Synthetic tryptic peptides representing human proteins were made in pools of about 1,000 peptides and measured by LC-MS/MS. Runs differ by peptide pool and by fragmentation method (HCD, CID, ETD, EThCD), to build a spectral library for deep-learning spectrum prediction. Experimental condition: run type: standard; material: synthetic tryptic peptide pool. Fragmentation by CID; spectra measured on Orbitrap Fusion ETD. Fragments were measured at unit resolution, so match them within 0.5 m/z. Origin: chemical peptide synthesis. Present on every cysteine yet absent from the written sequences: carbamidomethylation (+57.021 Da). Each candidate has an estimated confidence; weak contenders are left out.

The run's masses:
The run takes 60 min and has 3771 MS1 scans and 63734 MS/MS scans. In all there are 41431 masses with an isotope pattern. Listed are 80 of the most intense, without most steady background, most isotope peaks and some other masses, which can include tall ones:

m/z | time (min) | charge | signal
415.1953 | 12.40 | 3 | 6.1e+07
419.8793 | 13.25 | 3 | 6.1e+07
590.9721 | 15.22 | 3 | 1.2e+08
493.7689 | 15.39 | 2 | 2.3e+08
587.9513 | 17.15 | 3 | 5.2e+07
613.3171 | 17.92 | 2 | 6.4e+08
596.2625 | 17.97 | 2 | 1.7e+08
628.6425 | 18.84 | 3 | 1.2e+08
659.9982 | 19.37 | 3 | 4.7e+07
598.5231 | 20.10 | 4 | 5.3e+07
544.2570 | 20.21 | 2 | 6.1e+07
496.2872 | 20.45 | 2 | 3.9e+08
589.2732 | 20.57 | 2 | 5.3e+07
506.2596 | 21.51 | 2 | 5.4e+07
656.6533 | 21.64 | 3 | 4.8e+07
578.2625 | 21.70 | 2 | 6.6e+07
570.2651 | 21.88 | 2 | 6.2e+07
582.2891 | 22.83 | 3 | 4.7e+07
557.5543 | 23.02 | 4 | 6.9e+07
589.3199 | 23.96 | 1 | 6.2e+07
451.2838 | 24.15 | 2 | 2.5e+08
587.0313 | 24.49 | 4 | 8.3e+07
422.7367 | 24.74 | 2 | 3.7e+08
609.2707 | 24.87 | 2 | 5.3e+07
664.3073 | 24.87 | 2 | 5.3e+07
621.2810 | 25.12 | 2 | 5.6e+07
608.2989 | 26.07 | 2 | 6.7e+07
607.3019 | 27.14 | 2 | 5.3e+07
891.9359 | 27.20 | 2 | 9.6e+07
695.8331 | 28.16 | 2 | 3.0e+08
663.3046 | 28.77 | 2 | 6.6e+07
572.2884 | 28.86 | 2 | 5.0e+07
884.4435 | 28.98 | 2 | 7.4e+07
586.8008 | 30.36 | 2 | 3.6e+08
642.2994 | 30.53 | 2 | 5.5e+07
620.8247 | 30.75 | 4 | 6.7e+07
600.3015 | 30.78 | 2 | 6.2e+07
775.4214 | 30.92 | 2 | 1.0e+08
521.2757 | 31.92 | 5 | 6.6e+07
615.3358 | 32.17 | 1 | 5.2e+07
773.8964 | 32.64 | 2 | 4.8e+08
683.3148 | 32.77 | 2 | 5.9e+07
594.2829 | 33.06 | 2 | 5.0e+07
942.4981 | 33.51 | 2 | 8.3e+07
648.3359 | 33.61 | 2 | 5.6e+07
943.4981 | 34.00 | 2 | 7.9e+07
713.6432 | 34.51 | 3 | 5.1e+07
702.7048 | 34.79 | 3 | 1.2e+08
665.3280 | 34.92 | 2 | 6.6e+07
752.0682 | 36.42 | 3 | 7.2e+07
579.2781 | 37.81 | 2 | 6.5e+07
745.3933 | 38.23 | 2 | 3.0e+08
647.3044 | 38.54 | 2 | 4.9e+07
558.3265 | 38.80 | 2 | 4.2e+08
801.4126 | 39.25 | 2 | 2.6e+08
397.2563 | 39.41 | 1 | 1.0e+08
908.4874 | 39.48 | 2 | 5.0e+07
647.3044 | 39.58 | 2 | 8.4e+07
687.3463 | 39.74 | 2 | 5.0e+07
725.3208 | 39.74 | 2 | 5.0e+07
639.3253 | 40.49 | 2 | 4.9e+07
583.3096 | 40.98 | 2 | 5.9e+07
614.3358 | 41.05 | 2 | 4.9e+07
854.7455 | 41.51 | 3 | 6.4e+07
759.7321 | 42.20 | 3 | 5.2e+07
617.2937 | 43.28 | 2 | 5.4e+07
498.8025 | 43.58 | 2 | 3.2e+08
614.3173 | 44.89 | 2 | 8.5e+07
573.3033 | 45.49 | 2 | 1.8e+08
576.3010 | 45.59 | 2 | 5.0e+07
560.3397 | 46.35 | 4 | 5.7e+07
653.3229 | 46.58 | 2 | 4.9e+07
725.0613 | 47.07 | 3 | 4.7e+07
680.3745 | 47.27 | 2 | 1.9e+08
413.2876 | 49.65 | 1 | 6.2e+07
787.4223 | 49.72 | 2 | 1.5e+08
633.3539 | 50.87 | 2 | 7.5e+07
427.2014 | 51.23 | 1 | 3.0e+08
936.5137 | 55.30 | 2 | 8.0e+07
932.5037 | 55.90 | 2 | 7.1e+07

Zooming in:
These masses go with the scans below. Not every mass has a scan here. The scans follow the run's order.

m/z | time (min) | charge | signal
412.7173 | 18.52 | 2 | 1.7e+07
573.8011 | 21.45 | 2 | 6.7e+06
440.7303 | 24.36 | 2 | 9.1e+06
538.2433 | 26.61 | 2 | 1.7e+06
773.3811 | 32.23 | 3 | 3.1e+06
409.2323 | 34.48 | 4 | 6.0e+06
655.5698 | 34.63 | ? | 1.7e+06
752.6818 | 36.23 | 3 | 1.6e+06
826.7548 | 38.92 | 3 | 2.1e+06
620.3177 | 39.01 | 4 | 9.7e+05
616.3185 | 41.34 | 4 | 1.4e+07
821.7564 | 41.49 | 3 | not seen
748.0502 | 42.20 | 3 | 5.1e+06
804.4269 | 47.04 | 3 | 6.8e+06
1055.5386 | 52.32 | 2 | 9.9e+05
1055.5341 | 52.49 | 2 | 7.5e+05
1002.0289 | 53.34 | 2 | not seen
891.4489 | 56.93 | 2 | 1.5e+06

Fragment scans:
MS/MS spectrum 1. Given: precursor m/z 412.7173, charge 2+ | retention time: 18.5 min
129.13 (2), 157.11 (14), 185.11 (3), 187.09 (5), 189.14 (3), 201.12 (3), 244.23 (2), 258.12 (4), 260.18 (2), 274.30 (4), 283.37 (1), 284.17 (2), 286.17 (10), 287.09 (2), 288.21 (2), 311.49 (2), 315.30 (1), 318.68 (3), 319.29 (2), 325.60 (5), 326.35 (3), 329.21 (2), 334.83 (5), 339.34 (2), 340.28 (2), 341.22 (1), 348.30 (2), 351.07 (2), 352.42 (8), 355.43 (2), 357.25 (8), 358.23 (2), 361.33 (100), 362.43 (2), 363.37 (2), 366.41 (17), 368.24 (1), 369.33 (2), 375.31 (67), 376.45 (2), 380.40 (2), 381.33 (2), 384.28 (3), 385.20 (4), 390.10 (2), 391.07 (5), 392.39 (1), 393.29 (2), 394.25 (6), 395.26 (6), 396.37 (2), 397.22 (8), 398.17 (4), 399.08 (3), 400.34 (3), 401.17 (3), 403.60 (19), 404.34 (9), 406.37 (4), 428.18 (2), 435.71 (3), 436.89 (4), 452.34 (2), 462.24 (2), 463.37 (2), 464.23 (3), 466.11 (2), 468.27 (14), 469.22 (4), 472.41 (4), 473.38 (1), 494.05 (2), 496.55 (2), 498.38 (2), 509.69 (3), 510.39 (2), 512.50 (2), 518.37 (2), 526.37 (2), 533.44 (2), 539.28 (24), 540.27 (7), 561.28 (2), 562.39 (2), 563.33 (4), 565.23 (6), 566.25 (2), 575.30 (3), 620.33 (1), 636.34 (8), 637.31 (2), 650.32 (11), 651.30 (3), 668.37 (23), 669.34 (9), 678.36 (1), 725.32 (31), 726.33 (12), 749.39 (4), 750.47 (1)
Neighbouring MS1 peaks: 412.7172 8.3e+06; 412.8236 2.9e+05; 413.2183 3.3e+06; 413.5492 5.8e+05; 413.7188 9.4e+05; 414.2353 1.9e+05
Fragment annotation: 189.14: y2 +LG; 397.22: y4 +HA; 468.27: y5 +A; 539.28: y6 +A; 668.37: y7 +E; 725.32: y8 +G; 157.11: b2 +VG; 286.17: b3 +E; 357.25: b4 +A; 428.18: b5 +A; 565.23: b6 +H; 636.34: b7 +A; 749.39: b8 +L; 375.31: b8++; 650.32: y7-H2O; 366.41: b8-H2O++; 129.13: a2; 258.12: a3; 403.60: parent-H2O++; 358.23: b4 iso1; 469.22: y5 iso1; 540.27: y6 iso1; 566.25: b6 iso1; 637.31: b7 iso1; 651.30: y7-H2O iso1; 669.34: y7 iso1; 726.33: y8 iso1; 750.47: b8 iso1
Ranking:
- VGEAAHALG 0.99

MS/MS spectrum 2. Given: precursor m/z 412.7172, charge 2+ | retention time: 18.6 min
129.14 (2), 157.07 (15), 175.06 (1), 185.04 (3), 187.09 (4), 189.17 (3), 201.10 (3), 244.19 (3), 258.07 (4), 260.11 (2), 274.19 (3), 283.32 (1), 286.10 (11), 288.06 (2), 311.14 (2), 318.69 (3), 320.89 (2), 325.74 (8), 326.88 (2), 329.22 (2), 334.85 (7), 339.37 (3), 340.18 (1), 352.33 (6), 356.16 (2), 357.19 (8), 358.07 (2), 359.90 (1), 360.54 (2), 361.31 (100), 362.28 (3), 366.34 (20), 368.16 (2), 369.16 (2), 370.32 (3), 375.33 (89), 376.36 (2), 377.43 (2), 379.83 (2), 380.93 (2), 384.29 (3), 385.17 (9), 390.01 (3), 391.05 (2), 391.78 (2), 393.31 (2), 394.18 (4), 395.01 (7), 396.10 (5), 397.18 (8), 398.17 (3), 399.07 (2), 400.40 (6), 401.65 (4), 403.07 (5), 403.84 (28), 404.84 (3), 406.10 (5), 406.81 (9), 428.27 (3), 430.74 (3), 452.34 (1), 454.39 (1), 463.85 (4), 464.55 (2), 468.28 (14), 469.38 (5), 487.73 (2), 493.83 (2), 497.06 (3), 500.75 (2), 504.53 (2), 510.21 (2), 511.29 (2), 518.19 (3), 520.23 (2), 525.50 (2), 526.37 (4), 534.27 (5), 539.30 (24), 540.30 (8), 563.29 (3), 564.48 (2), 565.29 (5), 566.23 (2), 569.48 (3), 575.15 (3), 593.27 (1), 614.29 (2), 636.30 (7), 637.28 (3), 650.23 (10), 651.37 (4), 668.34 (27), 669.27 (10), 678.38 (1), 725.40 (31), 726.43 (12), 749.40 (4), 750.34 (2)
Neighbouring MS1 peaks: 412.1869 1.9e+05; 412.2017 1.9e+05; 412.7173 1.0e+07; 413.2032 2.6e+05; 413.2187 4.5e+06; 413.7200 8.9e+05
Same precursor as scan 1 and at about the same time. Recurring here: that scan's b8, b8++, y2, y4, y5, y6, y7 and y8.
Fragment annotation: 189.17: y2 +LG; 397.18: y4 +HA; 468.28: y5 +A; 539.30: y6 +A; 668.34: y7 +E; 725.40: y8 +G; 157.07: b2 +VG; 286.10: b3 +E; 357.19: b4 +A; 428.27: b5 +A; 565.29: b6 +H; 636.30: b7 +A; 749.40: b8 +L; 375.33: b8++; 258.07: a3; 403.84: parent-H2O++; 358.07: b4 iso1; 469.38: y5 iso1; 540.30: y6 iso1; 566.23: b6 iso1; 637.28: b7 iso1; 669.27: y7 iso1; 726.43: y8 iso1; 750.34: b8 iso1
Ranking:
- VGEAAHALG 0.99

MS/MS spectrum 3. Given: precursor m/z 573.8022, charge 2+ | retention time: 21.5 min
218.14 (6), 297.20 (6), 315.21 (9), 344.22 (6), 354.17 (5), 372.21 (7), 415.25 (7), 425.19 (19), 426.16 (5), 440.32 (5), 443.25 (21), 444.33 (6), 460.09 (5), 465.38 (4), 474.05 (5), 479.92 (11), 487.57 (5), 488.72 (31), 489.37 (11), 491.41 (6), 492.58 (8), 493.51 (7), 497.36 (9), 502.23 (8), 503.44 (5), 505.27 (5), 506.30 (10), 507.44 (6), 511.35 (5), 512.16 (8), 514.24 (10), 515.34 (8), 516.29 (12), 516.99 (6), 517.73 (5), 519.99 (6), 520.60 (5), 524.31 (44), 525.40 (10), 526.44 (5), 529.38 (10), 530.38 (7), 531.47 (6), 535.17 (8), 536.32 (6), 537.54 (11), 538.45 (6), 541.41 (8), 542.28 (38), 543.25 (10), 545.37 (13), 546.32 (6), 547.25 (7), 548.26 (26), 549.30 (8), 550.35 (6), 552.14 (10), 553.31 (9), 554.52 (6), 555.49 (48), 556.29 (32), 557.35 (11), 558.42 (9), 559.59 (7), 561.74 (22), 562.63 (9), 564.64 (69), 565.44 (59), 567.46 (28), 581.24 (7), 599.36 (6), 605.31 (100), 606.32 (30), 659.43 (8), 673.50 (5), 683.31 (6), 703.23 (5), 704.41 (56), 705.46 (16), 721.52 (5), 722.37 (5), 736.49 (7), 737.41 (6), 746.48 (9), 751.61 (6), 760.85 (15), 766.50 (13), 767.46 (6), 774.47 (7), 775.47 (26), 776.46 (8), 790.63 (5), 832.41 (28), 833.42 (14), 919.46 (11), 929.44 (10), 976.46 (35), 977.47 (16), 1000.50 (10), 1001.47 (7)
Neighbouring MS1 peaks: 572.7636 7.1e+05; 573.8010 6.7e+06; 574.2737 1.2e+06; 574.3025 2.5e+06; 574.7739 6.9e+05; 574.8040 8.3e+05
Fragment annotation: 218.14: y2 +AK; 548.26: y5 +GCL; 605.31: y6 +G; 704.41: y7 +V; 775.47: y8 +A; 832.41: y9 +G; 919.46: y10 +S; 976.46: y11 +G; 488.72: y11++; 315.21: b4; 372.21: b5 +G; 443.25: b6 +A; 542.28: b7 +V; 599.36: b8 +G; 929.44: b11 +GCL; 1000.50: b12 +A; 297.20: b4-H2O; 354.17: b5-H2O; 425.19: b6-H2O; 581.24: b8-H2O; 344.22: a5; 415.25: a6; 524.31: y12++ or b7-H2O; 564.64: parent-H2O++; 426.16: b6-H2O iso1; 444.33: b6 iso1; 543.25: b7 iso1; 549.30: y5 iso1; 606.32: y6 iso1; 705.46: y7 iso1; 776.46: y8 iso1; 833.42: y9 iso1; 977.47: y11 iso1; 1001.47: b12 iso1
Ranking:
- VAGSGAVGGCLAK 0.99

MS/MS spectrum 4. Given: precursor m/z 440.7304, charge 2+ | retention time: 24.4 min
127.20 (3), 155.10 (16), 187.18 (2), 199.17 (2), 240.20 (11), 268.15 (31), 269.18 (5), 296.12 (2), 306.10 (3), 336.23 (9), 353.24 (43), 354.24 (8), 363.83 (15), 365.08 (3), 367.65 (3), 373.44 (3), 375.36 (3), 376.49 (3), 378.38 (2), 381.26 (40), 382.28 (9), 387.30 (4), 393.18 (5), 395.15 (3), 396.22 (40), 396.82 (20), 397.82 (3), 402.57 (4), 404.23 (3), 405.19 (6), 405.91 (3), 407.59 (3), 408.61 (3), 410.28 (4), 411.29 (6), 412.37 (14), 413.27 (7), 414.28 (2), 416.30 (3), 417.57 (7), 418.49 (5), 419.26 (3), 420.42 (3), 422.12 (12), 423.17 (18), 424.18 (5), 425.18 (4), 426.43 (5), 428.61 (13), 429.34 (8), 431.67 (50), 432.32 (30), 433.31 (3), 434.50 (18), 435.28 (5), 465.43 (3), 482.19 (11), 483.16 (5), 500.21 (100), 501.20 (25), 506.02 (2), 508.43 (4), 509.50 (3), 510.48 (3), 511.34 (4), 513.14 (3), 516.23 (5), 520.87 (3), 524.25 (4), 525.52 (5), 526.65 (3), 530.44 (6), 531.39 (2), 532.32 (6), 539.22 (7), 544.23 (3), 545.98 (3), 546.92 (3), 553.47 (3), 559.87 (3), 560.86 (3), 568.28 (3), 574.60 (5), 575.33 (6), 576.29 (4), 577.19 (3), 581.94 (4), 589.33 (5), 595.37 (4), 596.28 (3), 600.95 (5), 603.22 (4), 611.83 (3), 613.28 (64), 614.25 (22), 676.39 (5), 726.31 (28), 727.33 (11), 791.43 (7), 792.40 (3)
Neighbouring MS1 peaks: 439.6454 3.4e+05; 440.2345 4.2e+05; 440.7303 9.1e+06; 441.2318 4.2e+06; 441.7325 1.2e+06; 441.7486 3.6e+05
Fragment annotation: 306.10: y3 +TDA; 500.21: y5 +GH; 613.28: y6 +L; 726.31: y7 +L; 363.83: y7++; 412.37: y8++ +P; 155.10: b2 +GP; 268.15: b3 +L; 381.26: b4 +L; 575.33: b6 +GH; 676.39: b7 +T; 791.43: b8 +D; 396.22: b8++; 482.19: y5-H2O; 240.20: a3; 431.67: parent-H2O++; 382.28: b4 iso1; 501.20: y5 iso1; 614.25: y6 iso1; 727.33: y7 iso1; 792.40: b8 iso1
Ranking:
- GPLLGHTDA 0.99

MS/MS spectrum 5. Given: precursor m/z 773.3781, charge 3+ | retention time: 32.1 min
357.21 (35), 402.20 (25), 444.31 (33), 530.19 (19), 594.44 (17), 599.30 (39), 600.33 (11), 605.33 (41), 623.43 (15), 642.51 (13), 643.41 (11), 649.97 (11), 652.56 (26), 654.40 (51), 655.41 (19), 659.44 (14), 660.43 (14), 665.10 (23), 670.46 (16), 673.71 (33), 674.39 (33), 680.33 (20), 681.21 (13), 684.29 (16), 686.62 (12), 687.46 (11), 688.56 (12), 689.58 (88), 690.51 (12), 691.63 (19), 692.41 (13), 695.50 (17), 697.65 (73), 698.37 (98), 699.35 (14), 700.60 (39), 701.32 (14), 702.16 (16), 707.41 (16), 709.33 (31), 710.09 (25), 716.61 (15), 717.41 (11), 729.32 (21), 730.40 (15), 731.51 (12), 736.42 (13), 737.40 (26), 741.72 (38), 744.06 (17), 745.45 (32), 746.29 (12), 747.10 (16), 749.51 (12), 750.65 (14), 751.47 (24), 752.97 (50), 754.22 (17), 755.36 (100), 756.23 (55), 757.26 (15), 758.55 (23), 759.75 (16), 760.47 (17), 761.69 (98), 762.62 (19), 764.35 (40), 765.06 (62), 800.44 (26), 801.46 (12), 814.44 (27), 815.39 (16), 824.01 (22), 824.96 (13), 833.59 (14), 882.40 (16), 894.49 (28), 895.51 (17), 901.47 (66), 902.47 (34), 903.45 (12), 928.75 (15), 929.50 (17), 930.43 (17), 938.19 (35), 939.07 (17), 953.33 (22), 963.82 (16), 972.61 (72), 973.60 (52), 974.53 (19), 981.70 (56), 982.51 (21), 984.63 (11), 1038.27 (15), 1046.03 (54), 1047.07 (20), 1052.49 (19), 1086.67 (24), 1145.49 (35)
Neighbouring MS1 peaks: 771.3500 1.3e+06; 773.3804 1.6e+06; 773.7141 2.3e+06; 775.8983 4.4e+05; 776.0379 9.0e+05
Fragment annotation: 357.21: y3 +PIK; 444.31: y4 +S; 654.40: y6 +PL; 814.44: y7 +C; 901.47: y8 +S; 972.61: y9 +A; 594.44: y11++ +NT; 716.61: y13++ +DE; 701.32: b6; 800.44: b7 +V; 623.43: b11++; 673.71: b12++ +T; 709.33: b13++ +A; 752.97: b14++ +S; 938.19: b17++ +CPL; 981.70: b18++ +S; 1086.67: b20++ +PI; 655.41: y6 iso1; 801.46: b7 iso1; 815.39: y7 iso1; 902.47: y8 iso1; 973.60: y9 iso1
Ranking:
- TDEKLNVSDENTASCPLSPIK 0.99

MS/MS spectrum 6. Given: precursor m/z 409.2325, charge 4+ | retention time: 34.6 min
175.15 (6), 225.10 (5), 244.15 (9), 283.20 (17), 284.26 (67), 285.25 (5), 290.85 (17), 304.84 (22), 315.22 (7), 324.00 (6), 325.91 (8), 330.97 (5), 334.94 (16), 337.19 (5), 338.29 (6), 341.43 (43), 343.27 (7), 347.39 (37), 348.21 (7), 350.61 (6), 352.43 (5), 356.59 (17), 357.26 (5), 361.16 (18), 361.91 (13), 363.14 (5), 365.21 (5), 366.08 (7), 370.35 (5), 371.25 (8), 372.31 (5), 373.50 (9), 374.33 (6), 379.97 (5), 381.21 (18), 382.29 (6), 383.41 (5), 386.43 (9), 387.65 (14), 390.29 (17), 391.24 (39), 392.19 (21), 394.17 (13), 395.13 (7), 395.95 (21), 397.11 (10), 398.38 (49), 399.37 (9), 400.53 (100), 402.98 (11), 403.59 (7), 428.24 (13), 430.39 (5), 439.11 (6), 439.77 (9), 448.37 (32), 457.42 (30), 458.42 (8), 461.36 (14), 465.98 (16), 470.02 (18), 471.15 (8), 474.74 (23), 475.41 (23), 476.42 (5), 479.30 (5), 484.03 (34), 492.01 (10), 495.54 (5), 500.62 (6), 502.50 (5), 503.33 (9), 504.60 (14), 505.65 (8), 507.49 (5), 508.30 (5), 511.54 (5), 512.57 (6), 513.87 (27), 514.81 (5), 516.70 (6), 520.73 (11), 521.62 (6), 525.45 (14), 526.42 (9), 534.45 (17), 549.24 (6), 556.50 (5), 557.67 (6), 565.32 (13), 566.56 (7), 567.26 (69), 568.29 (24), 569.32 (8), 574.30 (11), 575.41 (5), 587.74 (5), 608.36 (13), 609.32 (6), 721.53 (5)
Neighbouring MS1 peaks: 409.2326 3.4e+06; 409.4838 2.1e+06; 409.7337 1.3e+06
Fragment annotation: 371.25: y3 +HSK; 567.26: y5 +PV; 284.26: y5++; 457.42: y9++; 513.87: y10++ +L; 461.36: b4; 608.36: b5 +F; 304.84: b5++; 721.53: b6 +L; 448.37: b8++ +SS; 484.03: b9++ +A; 534.45: b10++ +T; 568.29: y5 iso1; 609.32: b5 iso1
Ranking:
- PLHLFLSSATPVHSK 0.99

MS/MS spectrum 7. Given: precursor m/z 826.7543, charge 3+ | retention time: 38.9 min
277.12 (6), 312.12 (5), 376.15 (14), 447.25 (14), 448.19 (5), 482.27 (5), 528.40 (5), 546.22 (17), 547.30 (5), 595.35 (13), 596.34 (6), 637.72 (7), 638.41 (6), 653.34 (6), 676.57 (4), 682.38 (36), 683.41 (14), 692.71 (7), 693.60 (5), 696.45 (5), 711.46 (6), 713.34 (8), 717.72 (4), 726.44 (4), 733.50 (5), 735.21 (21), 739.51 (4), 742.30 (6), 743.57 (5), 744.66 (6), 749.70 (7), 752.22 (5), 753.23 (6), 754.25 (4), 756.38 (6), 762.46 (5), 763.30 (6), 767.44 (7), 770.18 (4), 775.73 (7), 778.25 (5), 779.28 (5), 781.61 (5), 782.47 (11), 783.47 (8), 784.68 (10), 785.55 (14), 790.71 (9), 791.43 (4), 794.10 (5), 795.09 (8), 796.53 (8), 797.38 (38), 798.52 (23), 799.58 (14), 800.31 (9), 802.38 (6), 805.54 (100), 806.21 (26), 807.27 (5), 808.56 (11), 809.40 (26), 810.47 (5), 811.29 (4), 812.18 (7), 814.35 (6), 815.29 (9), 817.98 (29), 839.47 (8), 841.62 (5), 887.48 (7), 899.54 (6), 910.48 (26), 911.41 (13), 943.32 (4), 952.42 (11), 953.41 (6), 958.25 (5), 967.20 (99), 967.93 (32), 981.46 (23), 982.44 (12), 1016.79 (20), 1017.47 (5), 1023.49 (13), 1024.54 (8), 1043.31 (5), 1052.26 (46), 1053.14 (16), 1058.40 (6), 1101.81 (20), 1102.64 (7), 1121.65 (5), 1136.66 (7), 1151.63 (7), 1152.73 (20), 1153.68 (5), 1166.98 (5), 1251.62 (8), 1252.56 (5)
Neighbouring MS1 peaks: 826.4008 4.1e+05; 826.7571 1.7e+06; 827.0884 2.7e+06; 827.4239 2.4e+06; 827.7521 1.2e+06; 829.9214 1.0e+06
Fragment annotation: 312.12: y2 +HR; 595.35: y4 +PW; 682.38: y5 +S; 797.38: y6 +D; 910.48: y7 +L; 981.46: y8 +A; 1151.63: y10 +GL; 967.20: y17++; 1016.79: y18++ +V; 1052.26: y19++ +A; 1101.81: y20++ +V; 277.12: b2 +M(+15.99)E; 376.15: b3 +V; 447.25: b4 +A; 546.22: b5 +V; 742.30: b7 +PV; 1152.73: b21++; 448.19: b4 iso1; 547.30: b5 iso1; 596.34: y4 iso1; 683.41: y5 iso1; 798.52: y6 iso1; 911.41: y7 iso1; 982.44: y8 iso1
Ranking:
- M(+15.99)EVAVPVKQEAEGLALDSPWHR 0.99

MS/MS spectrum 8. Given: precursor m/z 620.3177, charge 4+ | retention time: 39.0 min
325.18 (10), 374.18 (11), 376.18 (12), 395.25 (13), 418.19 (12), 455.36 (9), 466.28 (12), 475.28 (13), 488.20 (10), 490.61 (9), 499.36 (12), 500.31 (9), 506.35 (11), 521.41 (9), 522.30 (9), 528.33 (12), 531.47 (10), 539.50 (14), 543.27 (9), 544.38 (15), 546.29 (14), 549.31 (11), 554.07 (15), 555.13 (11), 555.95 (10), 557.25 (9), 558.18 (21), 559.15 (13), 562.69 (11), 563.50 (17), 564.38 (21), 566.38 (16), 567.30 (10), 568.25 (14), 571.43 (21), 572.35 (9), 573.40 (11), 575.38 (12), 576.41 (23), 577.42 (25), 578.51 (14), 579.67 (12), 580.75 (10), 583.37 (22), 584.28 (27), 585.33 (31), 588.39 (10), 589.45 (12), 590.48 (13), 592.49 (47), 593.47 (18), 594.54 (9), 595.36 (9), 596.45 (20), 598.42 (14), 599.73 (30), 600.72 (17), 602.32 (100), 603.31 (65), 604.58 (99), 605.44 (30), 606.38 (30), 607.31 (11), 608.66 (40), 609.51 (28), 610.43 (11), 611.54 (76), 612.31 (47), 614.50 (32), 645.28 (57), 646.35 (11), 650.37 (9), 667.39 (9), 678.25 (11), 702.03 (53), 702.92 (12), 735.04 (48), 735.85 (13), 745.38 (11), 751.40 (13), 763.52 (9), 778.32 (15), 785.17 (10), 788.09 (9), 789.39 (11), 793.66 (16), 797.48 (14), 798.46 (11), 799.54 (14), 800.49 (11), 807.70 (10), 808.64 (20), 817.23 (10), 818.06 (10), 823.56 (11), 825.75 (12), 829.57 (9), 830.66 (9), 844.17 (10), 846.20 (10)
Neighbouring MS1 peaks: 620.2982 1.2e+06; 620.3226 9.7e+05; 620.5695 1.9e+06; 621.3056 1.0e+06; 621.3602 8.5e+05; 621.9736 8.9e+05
The same neutral mass as scan 7, at another charge and at about the same time. The peaks in common include that scan's b3, b5, y4 and y6.
Fragment annotation: 595.36: y4; 797.48: y6 +DS; 645.28: y17+++; 702.03: y19+++ +AV; 735.04: y20+++ +V; 376.18: b3 +M(+15.99)EV; 546.29: b5 +AV; 599.73: b11++
Ranking:
- M(+15.99)EVAVPVKQEAEGLALDSPWHR 0.95

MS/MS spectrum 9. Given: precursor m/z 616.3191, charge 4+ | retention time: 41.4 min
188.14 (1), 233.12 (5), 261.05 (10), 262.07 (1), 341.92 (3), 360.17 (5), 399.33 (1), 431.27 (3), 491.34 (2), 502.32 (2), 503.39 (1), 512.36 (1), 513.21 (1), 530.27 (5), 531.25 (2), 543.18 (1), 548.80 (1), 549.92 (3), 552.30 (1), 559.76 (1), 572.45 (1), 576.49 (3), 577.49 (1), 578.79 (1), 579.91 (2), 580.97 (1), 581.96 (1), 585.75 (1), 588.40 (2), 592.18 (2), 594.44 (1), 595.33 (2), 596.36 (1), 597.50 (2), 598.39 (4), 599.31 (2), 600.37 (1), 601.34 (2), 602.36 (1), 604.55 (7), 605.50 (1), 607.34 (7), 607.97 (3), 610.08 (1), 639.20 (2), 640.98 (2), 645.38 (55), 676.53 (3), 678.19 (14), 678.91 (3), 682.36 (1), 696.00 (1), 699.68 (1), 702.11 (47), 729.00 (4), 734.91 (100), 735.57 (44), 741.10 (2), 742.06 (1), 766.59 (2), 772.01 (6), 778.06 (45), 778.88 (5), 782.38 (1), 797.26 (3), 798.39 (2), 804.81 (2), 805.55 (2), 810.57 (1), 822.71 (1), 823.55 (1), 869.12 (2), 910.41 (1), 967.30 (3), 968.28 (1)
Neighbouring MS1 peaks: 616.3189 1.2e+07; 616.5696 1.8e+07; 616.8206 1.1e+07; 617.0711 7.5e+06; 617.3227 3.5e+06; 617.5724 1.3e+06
Compared with scan 7, this peptide measures about 15.99 Da lighter. Shared peaks include that scan's y4 and y6. Moved by the same mass: scan 7's b2 to 261.05, b3 to 360.17, b4 to 431.27, b5 to 530.27.
Fragment annotation: 595.33: y4; 341.92: y5++ +S; 797.26: y6 +D; 576.49: y10++; 741.10: y13++ +EAE; 645.38: y17+++; 678.19: y18+++ +V; 702.11: y19+++ +A; 734.91: y20+++ +V; 778.06: y21+++ +E; 261.05: b2 +ME; 360.17: b3 +V; 431.27: b4 +A; 530.27: b5 +V; 233.12: a2; 531.25: b5 iso1; 798.39: y6 iso1
Ranking:
- MEVAVPVKQEAEGLALDSPWHR 0.99

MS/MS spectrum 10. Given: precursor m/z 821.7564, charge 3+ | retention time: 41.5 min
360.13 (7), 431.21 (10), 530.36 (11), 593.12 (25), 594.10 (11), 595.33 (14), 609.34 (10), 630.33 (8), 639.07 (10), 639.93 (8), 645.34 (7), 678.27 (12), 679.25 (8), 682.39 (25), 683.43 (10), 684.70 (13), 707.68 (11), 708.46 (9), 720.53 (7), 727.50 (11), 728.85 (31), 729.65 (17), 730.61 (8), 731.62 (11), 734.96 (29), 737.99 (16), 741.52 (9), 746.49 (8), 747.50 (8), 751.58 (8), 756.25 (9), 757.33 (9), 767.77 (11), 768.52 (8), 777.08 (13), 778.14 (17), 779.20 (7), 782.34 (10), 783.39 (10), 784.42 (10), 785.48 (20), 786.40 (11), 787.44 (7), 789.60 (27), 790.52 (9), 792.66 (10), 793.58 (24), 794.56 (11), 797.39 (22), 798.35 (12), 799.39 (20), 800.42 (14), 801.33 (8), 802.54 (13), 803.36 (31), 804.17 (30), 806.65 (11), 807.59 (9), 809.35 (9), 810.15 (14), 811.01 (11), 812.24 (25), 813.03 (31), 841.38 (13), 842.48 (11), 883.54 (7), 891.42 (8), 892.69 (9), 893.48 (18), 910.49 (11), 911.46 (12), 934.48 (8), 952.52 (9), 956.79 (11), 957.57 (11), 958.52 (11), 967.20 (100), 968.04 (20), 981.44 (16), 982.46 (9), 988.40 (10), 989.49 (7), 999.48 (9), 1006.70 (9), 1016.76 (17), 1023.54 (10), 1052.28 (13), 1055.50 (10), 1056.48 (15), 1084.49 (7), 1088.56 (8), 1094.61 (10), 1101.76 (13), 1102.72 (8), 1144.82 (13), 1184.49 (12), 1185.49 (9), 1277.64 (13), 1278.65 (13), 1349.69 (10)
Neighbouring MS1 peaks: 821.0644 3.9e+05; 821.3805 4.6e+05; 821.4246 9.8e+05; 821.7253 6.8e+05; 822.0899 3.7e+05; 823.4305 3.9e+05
Fragment annotation: 595.33: y4; 682.39: y5 +S; 797.39: y6 +D; 910.49: y7 +L; 981.44: y8 +A; 1094.61: y9 +L; 967.20: y17++; 645.34: y17+++; 1016.76: y18++ +V; 1052.28: y19++ +A; 1101.76: y20++ +V; 360.13: b3 +MEV; 431.21: b4 +A; 530.36: b5 +V; 777.08: b15++; 891.42: b17++ +LD; 934.48: b18++ +S; 1144.82: b21++ +PWH; 728.85: y20-H2O+++; 609.34: b6-H2O; 683.43: y5 iso1; 798.35: y6 iso1
Ranking:
- MEVAVPVKQEAEGLALDSPWHR via the M+1 peak 0.99

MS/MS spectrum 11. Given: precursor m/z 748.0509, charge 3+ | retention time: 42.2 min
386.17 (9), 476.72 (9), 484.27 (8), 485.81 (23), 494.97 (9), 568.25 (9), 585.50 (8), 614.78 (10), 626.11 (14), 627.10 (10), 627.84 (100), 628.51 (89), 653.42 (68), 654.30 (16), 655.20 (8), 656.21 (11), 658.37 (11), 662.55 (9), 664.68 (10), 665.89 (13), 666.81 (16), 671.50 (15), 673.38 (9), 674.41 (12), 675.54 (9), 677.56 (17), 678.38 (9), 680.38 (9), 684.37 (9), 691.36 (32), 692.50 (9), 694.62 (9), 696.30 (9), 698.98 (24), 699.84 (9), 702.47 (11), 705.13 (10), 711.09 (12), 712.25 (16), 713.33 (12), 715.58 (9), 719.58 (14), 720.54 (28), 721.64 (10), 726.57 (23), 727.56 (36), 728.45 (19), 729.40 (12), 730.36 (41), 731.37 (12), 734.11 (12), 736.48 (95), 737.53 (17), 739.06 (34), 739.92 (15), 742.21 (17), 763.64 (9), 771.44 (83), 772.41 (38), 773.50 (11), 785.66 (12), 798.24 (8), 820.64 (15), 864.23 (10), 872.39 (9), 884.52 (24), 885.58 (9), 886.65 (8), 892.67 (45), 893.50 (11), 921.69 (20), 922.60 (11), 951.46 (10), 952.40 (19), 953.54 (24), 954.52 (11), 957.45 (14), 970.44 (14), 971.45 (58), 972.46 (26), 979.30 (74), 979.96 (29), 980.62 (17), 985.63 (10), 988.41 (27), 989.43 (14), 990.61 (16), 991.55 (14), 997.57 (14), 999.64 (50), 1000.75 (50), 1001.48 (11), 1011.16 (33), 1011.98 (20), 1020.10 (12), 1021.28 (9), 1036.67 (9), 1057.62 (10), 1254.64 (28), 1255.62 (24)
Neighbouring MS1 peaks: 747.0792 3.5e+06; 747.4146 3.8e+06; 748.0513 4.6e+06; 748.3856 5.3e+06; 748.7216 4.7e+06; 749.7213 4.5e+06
Fragment annotation: 771.44: y7; 884.52: y8 +L; 997.57: y9 +I; 1254.64: y11 +PC; 627.84: y11++; 677.56: y12++ +V; 820.64: y15++ +ASK; 864.23: y16++ +S; 892.67: y17++ +G; 1000.75: y19++ +SE; 1057.62: y20++ +N; 988.41: b10; 736.48: b14++; 1020.10: b19++; 727.56: b14-H2O++; 1011.16: b19-H2O++; 494.97: b10++ or y13+++; 674.41: y6 or b7; 742.21: parent-H2O+++; 772.41: y7 iso1; 885.58: y8 iso1; 989.43: b10 iso1; 1255.62: y11 iso1
Ranking:
- QNSEGSASKVPCILPIIEN(+0.98)GK 0.75
- anything else 0.25

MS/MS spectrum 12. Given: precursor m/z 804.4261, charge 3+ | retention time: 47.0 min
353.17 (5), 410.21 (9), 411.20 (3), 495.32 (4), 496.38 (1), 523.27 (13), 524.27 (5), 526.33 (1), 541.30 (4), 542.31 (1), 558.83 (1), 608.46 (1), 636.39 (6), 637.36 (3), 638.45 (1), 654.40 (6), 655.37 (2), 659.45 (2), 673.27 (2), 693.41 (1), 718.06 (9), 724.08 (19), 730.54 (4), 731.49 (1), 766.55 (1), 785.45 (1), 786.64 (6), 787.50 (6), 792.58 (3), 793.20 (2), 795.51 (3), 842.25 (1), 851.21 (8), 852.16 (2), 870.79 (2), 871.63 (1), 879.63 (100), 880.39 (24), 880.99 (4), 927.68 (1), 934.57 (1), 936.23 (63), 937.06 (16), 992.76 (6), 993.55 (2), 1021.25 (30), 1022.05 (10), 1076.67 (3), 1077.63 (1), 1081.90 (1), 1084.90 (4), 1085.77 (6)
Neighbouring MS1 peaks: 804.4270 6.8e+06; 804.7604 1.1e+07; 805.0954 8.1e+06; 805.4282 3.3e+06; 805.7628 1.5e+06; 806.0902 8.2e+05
Fragment annotation: 730.54: y12++; 851.21: y14++ +QL; 879.63: y15++ +G; 936.23: y16++ +I; 992.76: y17++ +L; 1021.25: y18++ +G; 724.08: y19+++ +Q; 541.30: b5; 654.40: b6 +I; 353.17: b3-H2O; 410.21: b4-H2O; 523.27: b5-H2O; 636.39: b6-H2O; 718.06: y19-H2O+++ or y19-NH3+++; 542.31: b5 iso1; 655.37: b6 iso1
Ranking:
- ELQGLIGQLDEVSLEKNPCIR 0.99

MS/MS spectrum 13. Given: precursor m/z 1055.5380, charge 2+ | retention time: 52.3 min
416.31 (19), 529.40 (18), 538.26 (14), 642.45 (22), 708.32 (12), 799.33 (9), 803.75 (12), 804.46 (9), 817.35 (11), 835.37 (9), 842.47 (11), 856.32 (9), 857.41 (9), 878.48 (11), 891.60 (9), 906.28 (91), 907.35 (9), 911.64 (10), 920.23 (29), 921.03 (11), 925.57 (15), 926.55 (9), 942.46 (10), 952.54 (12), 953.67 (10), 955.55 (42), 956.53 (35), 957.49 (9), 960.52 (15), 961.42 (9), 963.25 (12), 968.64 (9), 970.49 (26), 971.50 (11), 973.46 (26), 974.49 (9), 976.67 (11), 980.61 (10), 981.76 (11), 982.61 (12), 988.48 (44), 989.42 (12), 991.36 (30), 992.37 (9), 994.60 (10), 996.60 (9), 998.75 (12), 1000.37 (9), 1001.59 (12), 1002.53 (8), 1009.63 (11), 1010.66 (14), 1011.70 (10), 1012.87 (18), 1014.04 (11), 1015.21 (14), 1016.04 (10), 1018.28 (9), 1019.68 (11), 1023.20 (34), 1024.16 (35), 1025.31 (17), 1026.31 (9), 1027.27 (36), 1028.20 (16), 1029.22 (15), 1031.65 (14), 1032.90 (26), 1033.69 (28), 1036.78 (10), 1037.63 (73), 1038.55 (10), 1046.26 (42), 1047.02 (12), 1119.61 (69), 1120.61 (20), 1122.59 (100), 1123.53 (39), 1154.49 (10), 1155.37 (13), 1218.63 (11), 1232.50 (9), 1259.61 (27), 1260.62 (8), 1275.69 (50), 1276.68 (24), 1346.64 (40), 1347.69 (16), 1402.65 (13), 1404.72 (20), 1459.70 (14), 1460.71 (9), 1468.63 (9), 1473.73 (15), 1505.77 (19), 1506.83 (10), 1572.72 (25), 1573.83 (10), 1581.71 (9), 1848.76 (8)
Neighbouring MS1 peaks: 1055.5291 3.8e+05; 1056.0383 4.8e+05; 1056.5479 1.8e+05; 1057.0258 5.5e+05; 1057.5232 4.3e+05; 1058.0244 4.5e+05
Fragment annotation: 538.26: y4; 708.32: y6 +AV; 878.48: y8 +GI; 1122.59: y10 +PF; 1259.61: y11 +H; 1346.64: y12 +S; 1459.70: y13 +L; 955.55: y17++; 988.48: b9; 1232.50: b11 +PF; 1402.65: b13 +GI; 1473.73: b14 +A; 1572.72: b15 +V; 970.49: b9-H2O; 1046.26: parent-H2O++; 971.50: b9-H2O iso1; 989.42: b9 iso1; 1123.53: y10 iso1; 1260.62: y11 iso1; 1347.69: y12 iso1; 1460.71: y13 iso1; 1573.83: b15 iso1
Ranking:
- ISSTDFLSHPFGIAVFEDK 0.90

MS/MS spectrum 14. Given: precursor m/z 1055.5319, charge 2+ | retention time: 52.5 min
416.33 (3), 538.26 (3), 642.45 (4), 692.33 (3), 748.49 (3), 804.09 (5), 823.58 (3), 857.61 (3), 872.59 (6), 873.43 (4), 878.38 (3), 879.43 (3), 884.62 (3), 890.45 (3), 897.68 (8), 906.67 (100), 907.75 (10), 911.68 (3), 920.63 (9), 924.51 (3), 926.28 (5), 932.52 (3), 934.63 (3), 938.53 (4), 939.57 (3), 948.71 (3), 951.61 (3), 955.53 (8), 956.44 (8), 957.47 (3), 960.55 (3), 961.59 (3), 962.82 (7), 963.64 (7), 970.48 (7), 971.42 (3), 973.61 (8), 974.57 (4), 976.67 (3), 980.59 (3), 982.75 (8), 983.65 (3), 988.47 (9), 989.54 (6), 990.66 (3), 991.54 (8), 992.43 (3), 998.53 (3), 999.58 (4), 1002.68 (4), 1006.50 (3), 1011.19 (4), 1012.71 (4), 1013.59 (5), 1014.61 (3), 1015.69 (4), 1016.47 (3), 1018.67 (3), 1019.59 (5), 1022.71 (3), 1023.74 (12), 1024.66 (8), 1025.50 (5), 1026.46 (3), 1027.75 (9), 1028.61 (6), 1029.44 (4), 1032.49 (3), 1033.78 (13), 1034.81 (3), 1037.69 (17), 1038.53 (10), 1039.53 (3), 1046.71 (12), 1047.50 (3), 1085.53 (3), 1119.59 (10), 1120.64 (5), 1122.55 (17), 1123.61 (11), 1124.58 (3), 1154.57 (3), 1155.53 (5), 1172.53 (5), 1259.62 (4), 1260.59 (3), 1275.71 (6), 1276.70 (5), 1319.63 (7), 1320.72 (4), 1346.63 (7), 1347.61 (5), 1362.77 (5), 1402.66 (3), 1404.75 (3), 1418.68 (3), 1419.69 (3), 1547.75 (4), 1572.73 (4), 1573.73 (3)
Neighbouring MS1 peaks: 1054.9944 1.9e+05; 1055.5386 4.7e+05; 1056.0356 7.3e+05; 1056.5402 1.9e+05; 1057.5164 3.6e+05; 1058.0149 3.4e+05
Same precursor as scan 13 and at about the same time. Shared peaks include that scan's b13, b15, y4, y8, y10, y11, y12 and y17++.
Fragment annotation: 538.26: y4; 878.38: y8; 1122.55: y10 +PF; 1259.62: y11 +H; 1346.63: y12 +S; 955.53: y17++; 988.47: b9; 1085.53: b10 +P; 1402.66: b13 +FGI; 1572.73: b15 +AV; 982.75: b18++ +FED; 970.48: b9-H2O; 1046.71: parent-H2O++; 971.42: b9-H2O iso1; 989.54: b9 iso1; 1123.61: y10 iso1; 1260.59: y11 iso1; 1347.61: y12 iso1; 1573.73: b15 iso1
Ranking:
- ISSTDFLSHPFGIAVFEDK 0.99

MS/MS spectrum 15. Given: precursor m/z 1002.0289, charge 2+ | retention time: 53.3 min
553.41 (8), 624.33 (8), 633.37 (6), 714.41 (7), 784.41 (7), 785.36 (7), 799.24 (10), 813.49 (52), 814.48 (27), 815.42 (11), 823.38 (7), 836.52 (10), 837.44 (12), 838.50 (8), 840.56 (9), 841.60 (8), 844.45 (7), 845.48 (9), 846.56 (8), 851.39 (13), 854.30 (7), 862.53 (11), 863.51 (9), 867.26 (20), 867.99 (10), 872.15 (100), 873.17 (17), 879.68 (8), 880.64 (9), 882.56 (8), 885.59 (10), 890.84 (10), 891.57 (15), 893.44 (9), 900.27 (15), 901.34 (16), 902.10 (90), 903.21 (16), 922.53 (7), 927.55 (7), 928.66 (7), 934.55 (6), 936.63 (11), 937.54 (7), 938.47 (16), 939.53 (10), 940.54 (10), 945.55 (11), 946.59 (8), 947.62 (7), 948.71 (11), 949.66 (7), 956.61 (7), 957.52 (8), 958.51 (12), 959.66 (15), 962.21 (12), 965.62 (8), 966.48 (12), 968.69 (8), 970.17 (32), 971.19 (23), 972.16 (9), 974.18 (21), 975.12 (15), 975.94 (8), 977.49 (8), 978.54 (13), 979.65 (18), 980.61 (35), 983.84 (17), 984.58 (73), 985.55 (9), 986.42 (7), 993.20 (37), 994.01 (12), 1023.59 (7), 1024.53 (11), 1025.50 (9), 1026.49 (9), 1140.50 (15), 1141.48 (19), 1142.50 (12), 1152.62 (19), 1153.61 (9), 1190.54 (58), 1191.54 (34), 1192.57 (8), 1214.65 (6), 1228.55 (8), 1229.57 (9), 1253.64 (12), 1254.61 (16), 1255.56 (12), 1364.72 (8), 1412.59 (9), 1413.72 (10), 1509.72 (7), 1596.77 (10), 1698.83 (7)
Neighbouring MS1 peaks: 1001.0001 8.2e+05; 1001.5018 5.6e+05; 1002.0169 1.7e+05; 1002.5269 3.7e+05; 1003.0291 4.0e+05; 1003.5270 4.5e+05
Fragment annotation: 851.39: y7; 980.61: y8 +E; 1190.54: y10 +PL; 823.38: y14++; 872.15: y15++ +P; 945.55: y16++ +F; 714.41: b6; 813.49: b7 +V; 1023.59: b9 +PL; 1152.62: b10 +E; 1253.64: b11 +T; 1596.77: b14 +DDL; 893.44: b8-NH3; 993.20: parent-H2O++; 814.48: b7 iso1; 1153.61: b10 iso1; 1191.54: y10 iso1
Ranking:
- IFPIKDVPLETDDLTTW 0.90

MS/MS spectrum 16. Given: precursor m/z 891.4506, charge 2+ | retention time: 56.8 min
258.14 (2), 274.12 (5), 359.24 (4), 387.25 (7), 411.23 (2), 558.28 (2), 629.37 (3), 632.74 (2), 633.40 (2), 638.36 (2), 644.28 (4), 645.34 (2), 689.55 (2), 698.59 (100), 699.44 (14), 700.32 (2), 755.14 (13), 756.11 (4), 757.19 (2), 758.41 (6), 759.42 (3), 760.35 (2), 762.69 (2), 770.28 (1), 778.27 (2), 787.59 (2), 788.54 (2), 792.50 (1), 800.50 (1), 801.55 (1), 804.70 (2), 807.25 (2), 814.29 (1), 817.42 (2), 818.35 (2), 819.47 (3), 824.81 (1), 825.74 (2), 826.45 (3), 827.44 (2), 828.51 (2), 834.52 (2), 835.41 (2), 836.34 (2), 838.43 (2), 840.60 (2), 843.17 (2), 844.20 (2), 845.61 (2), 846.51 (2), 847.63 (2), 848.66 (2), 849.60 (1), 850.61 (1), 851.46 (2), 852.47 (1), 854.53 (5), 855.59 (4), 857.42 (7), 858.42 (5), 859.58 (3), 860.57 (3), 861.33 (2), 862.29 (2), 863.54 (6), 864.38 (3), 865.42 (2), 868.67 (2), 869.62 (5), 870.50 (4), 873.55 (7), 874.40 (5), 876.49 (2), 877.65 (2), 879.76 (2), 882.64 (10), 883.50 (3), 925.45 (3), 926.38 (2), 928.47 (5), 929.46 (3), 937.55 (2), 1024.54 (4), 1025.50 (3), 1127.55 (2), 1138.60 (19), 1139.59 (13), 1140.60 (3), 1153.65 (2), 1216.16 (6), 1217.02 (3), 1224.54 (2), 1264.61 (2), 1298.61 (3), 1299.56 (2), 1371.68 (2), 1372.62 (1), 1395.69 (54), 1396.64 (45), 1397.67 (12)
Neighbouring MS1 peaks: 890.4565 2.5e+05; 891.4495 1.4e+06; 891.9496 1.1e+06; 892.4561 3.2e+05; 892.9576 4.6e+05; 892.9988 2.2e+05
Fragment annotation: 558.28: y5; 629.37: y6 +A; 758.41: y7 +E; 857.42: y8 +V; 928.47: y9 +A; 1138.60: y11 +PL; 1298.61: y12 +C; 1395.69: y13 +P; 698.59: y13++; 755.14: y14++ +I; 819.47: y15++ +E; 274.12: b3 +SGE; 387.25: b4 +I; 644.28: b6 +PC; 854.53: b8 +PL; 925.45: b9 +A; 1024.54: b10 +V; 836.34: b8-H2O; 359.24: a4; 882.64: parent-H2O++; 645.34: b6 iso1; 759.42: y7 iso1; 858.42: y8 iso1; 926.38: b9 iso1; 929.46: y9 iso1; 1025.50: b10 iso1; 1139.59: y11 iso1; 1299.56: y12 iso1; 1396.64: y13 iso1
Ranking:
- SGEIPCPLAVEAFAAHL 0.99

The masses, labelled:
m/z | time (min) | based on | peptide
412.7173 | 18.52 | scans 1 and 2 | VGEAAHALG
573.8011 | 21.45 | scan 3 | VAGSGAVGGCLAK
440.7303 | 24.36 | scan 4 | GPLLGHTDA
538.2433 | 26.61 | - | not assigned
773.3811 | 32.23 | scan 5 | TDEKLNVSDENTASCPLSPIK
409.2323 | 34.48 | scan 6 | PLHLFLSSATPVHSK
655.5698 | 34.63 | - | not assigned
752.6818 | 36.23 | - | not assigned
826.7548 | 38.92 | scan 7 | M(+15.99)EVAVPVKQEAEGLALDSPWHR
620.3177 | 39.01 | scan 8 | M(+15.99)EVAVPVKQEAEGLALDSPWHR
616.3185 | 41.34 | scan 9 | MEVAVPVKQEAEGLALDSPWHR
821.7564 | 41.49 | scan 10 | MEVAVPVKQEAEGLALDSPWHR via the M+1 peak
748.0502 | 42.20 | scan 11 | QNSEGSASKVPCILPIIEN(+0.98)GK (uncertain)
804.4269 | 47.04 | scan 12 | ELQGLIGQLDEVSLEKNPCIR
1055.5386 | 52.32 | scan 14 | ISSTDFLSHPFGIAVFEDK
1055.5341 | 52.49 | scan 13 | ISSTDFLSHPFGIAVFEDK
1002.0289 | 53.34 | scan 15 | IFPIKDVPLETDDLTTW
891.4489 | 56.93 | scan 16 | SGEIPCPLAVEAFAAHL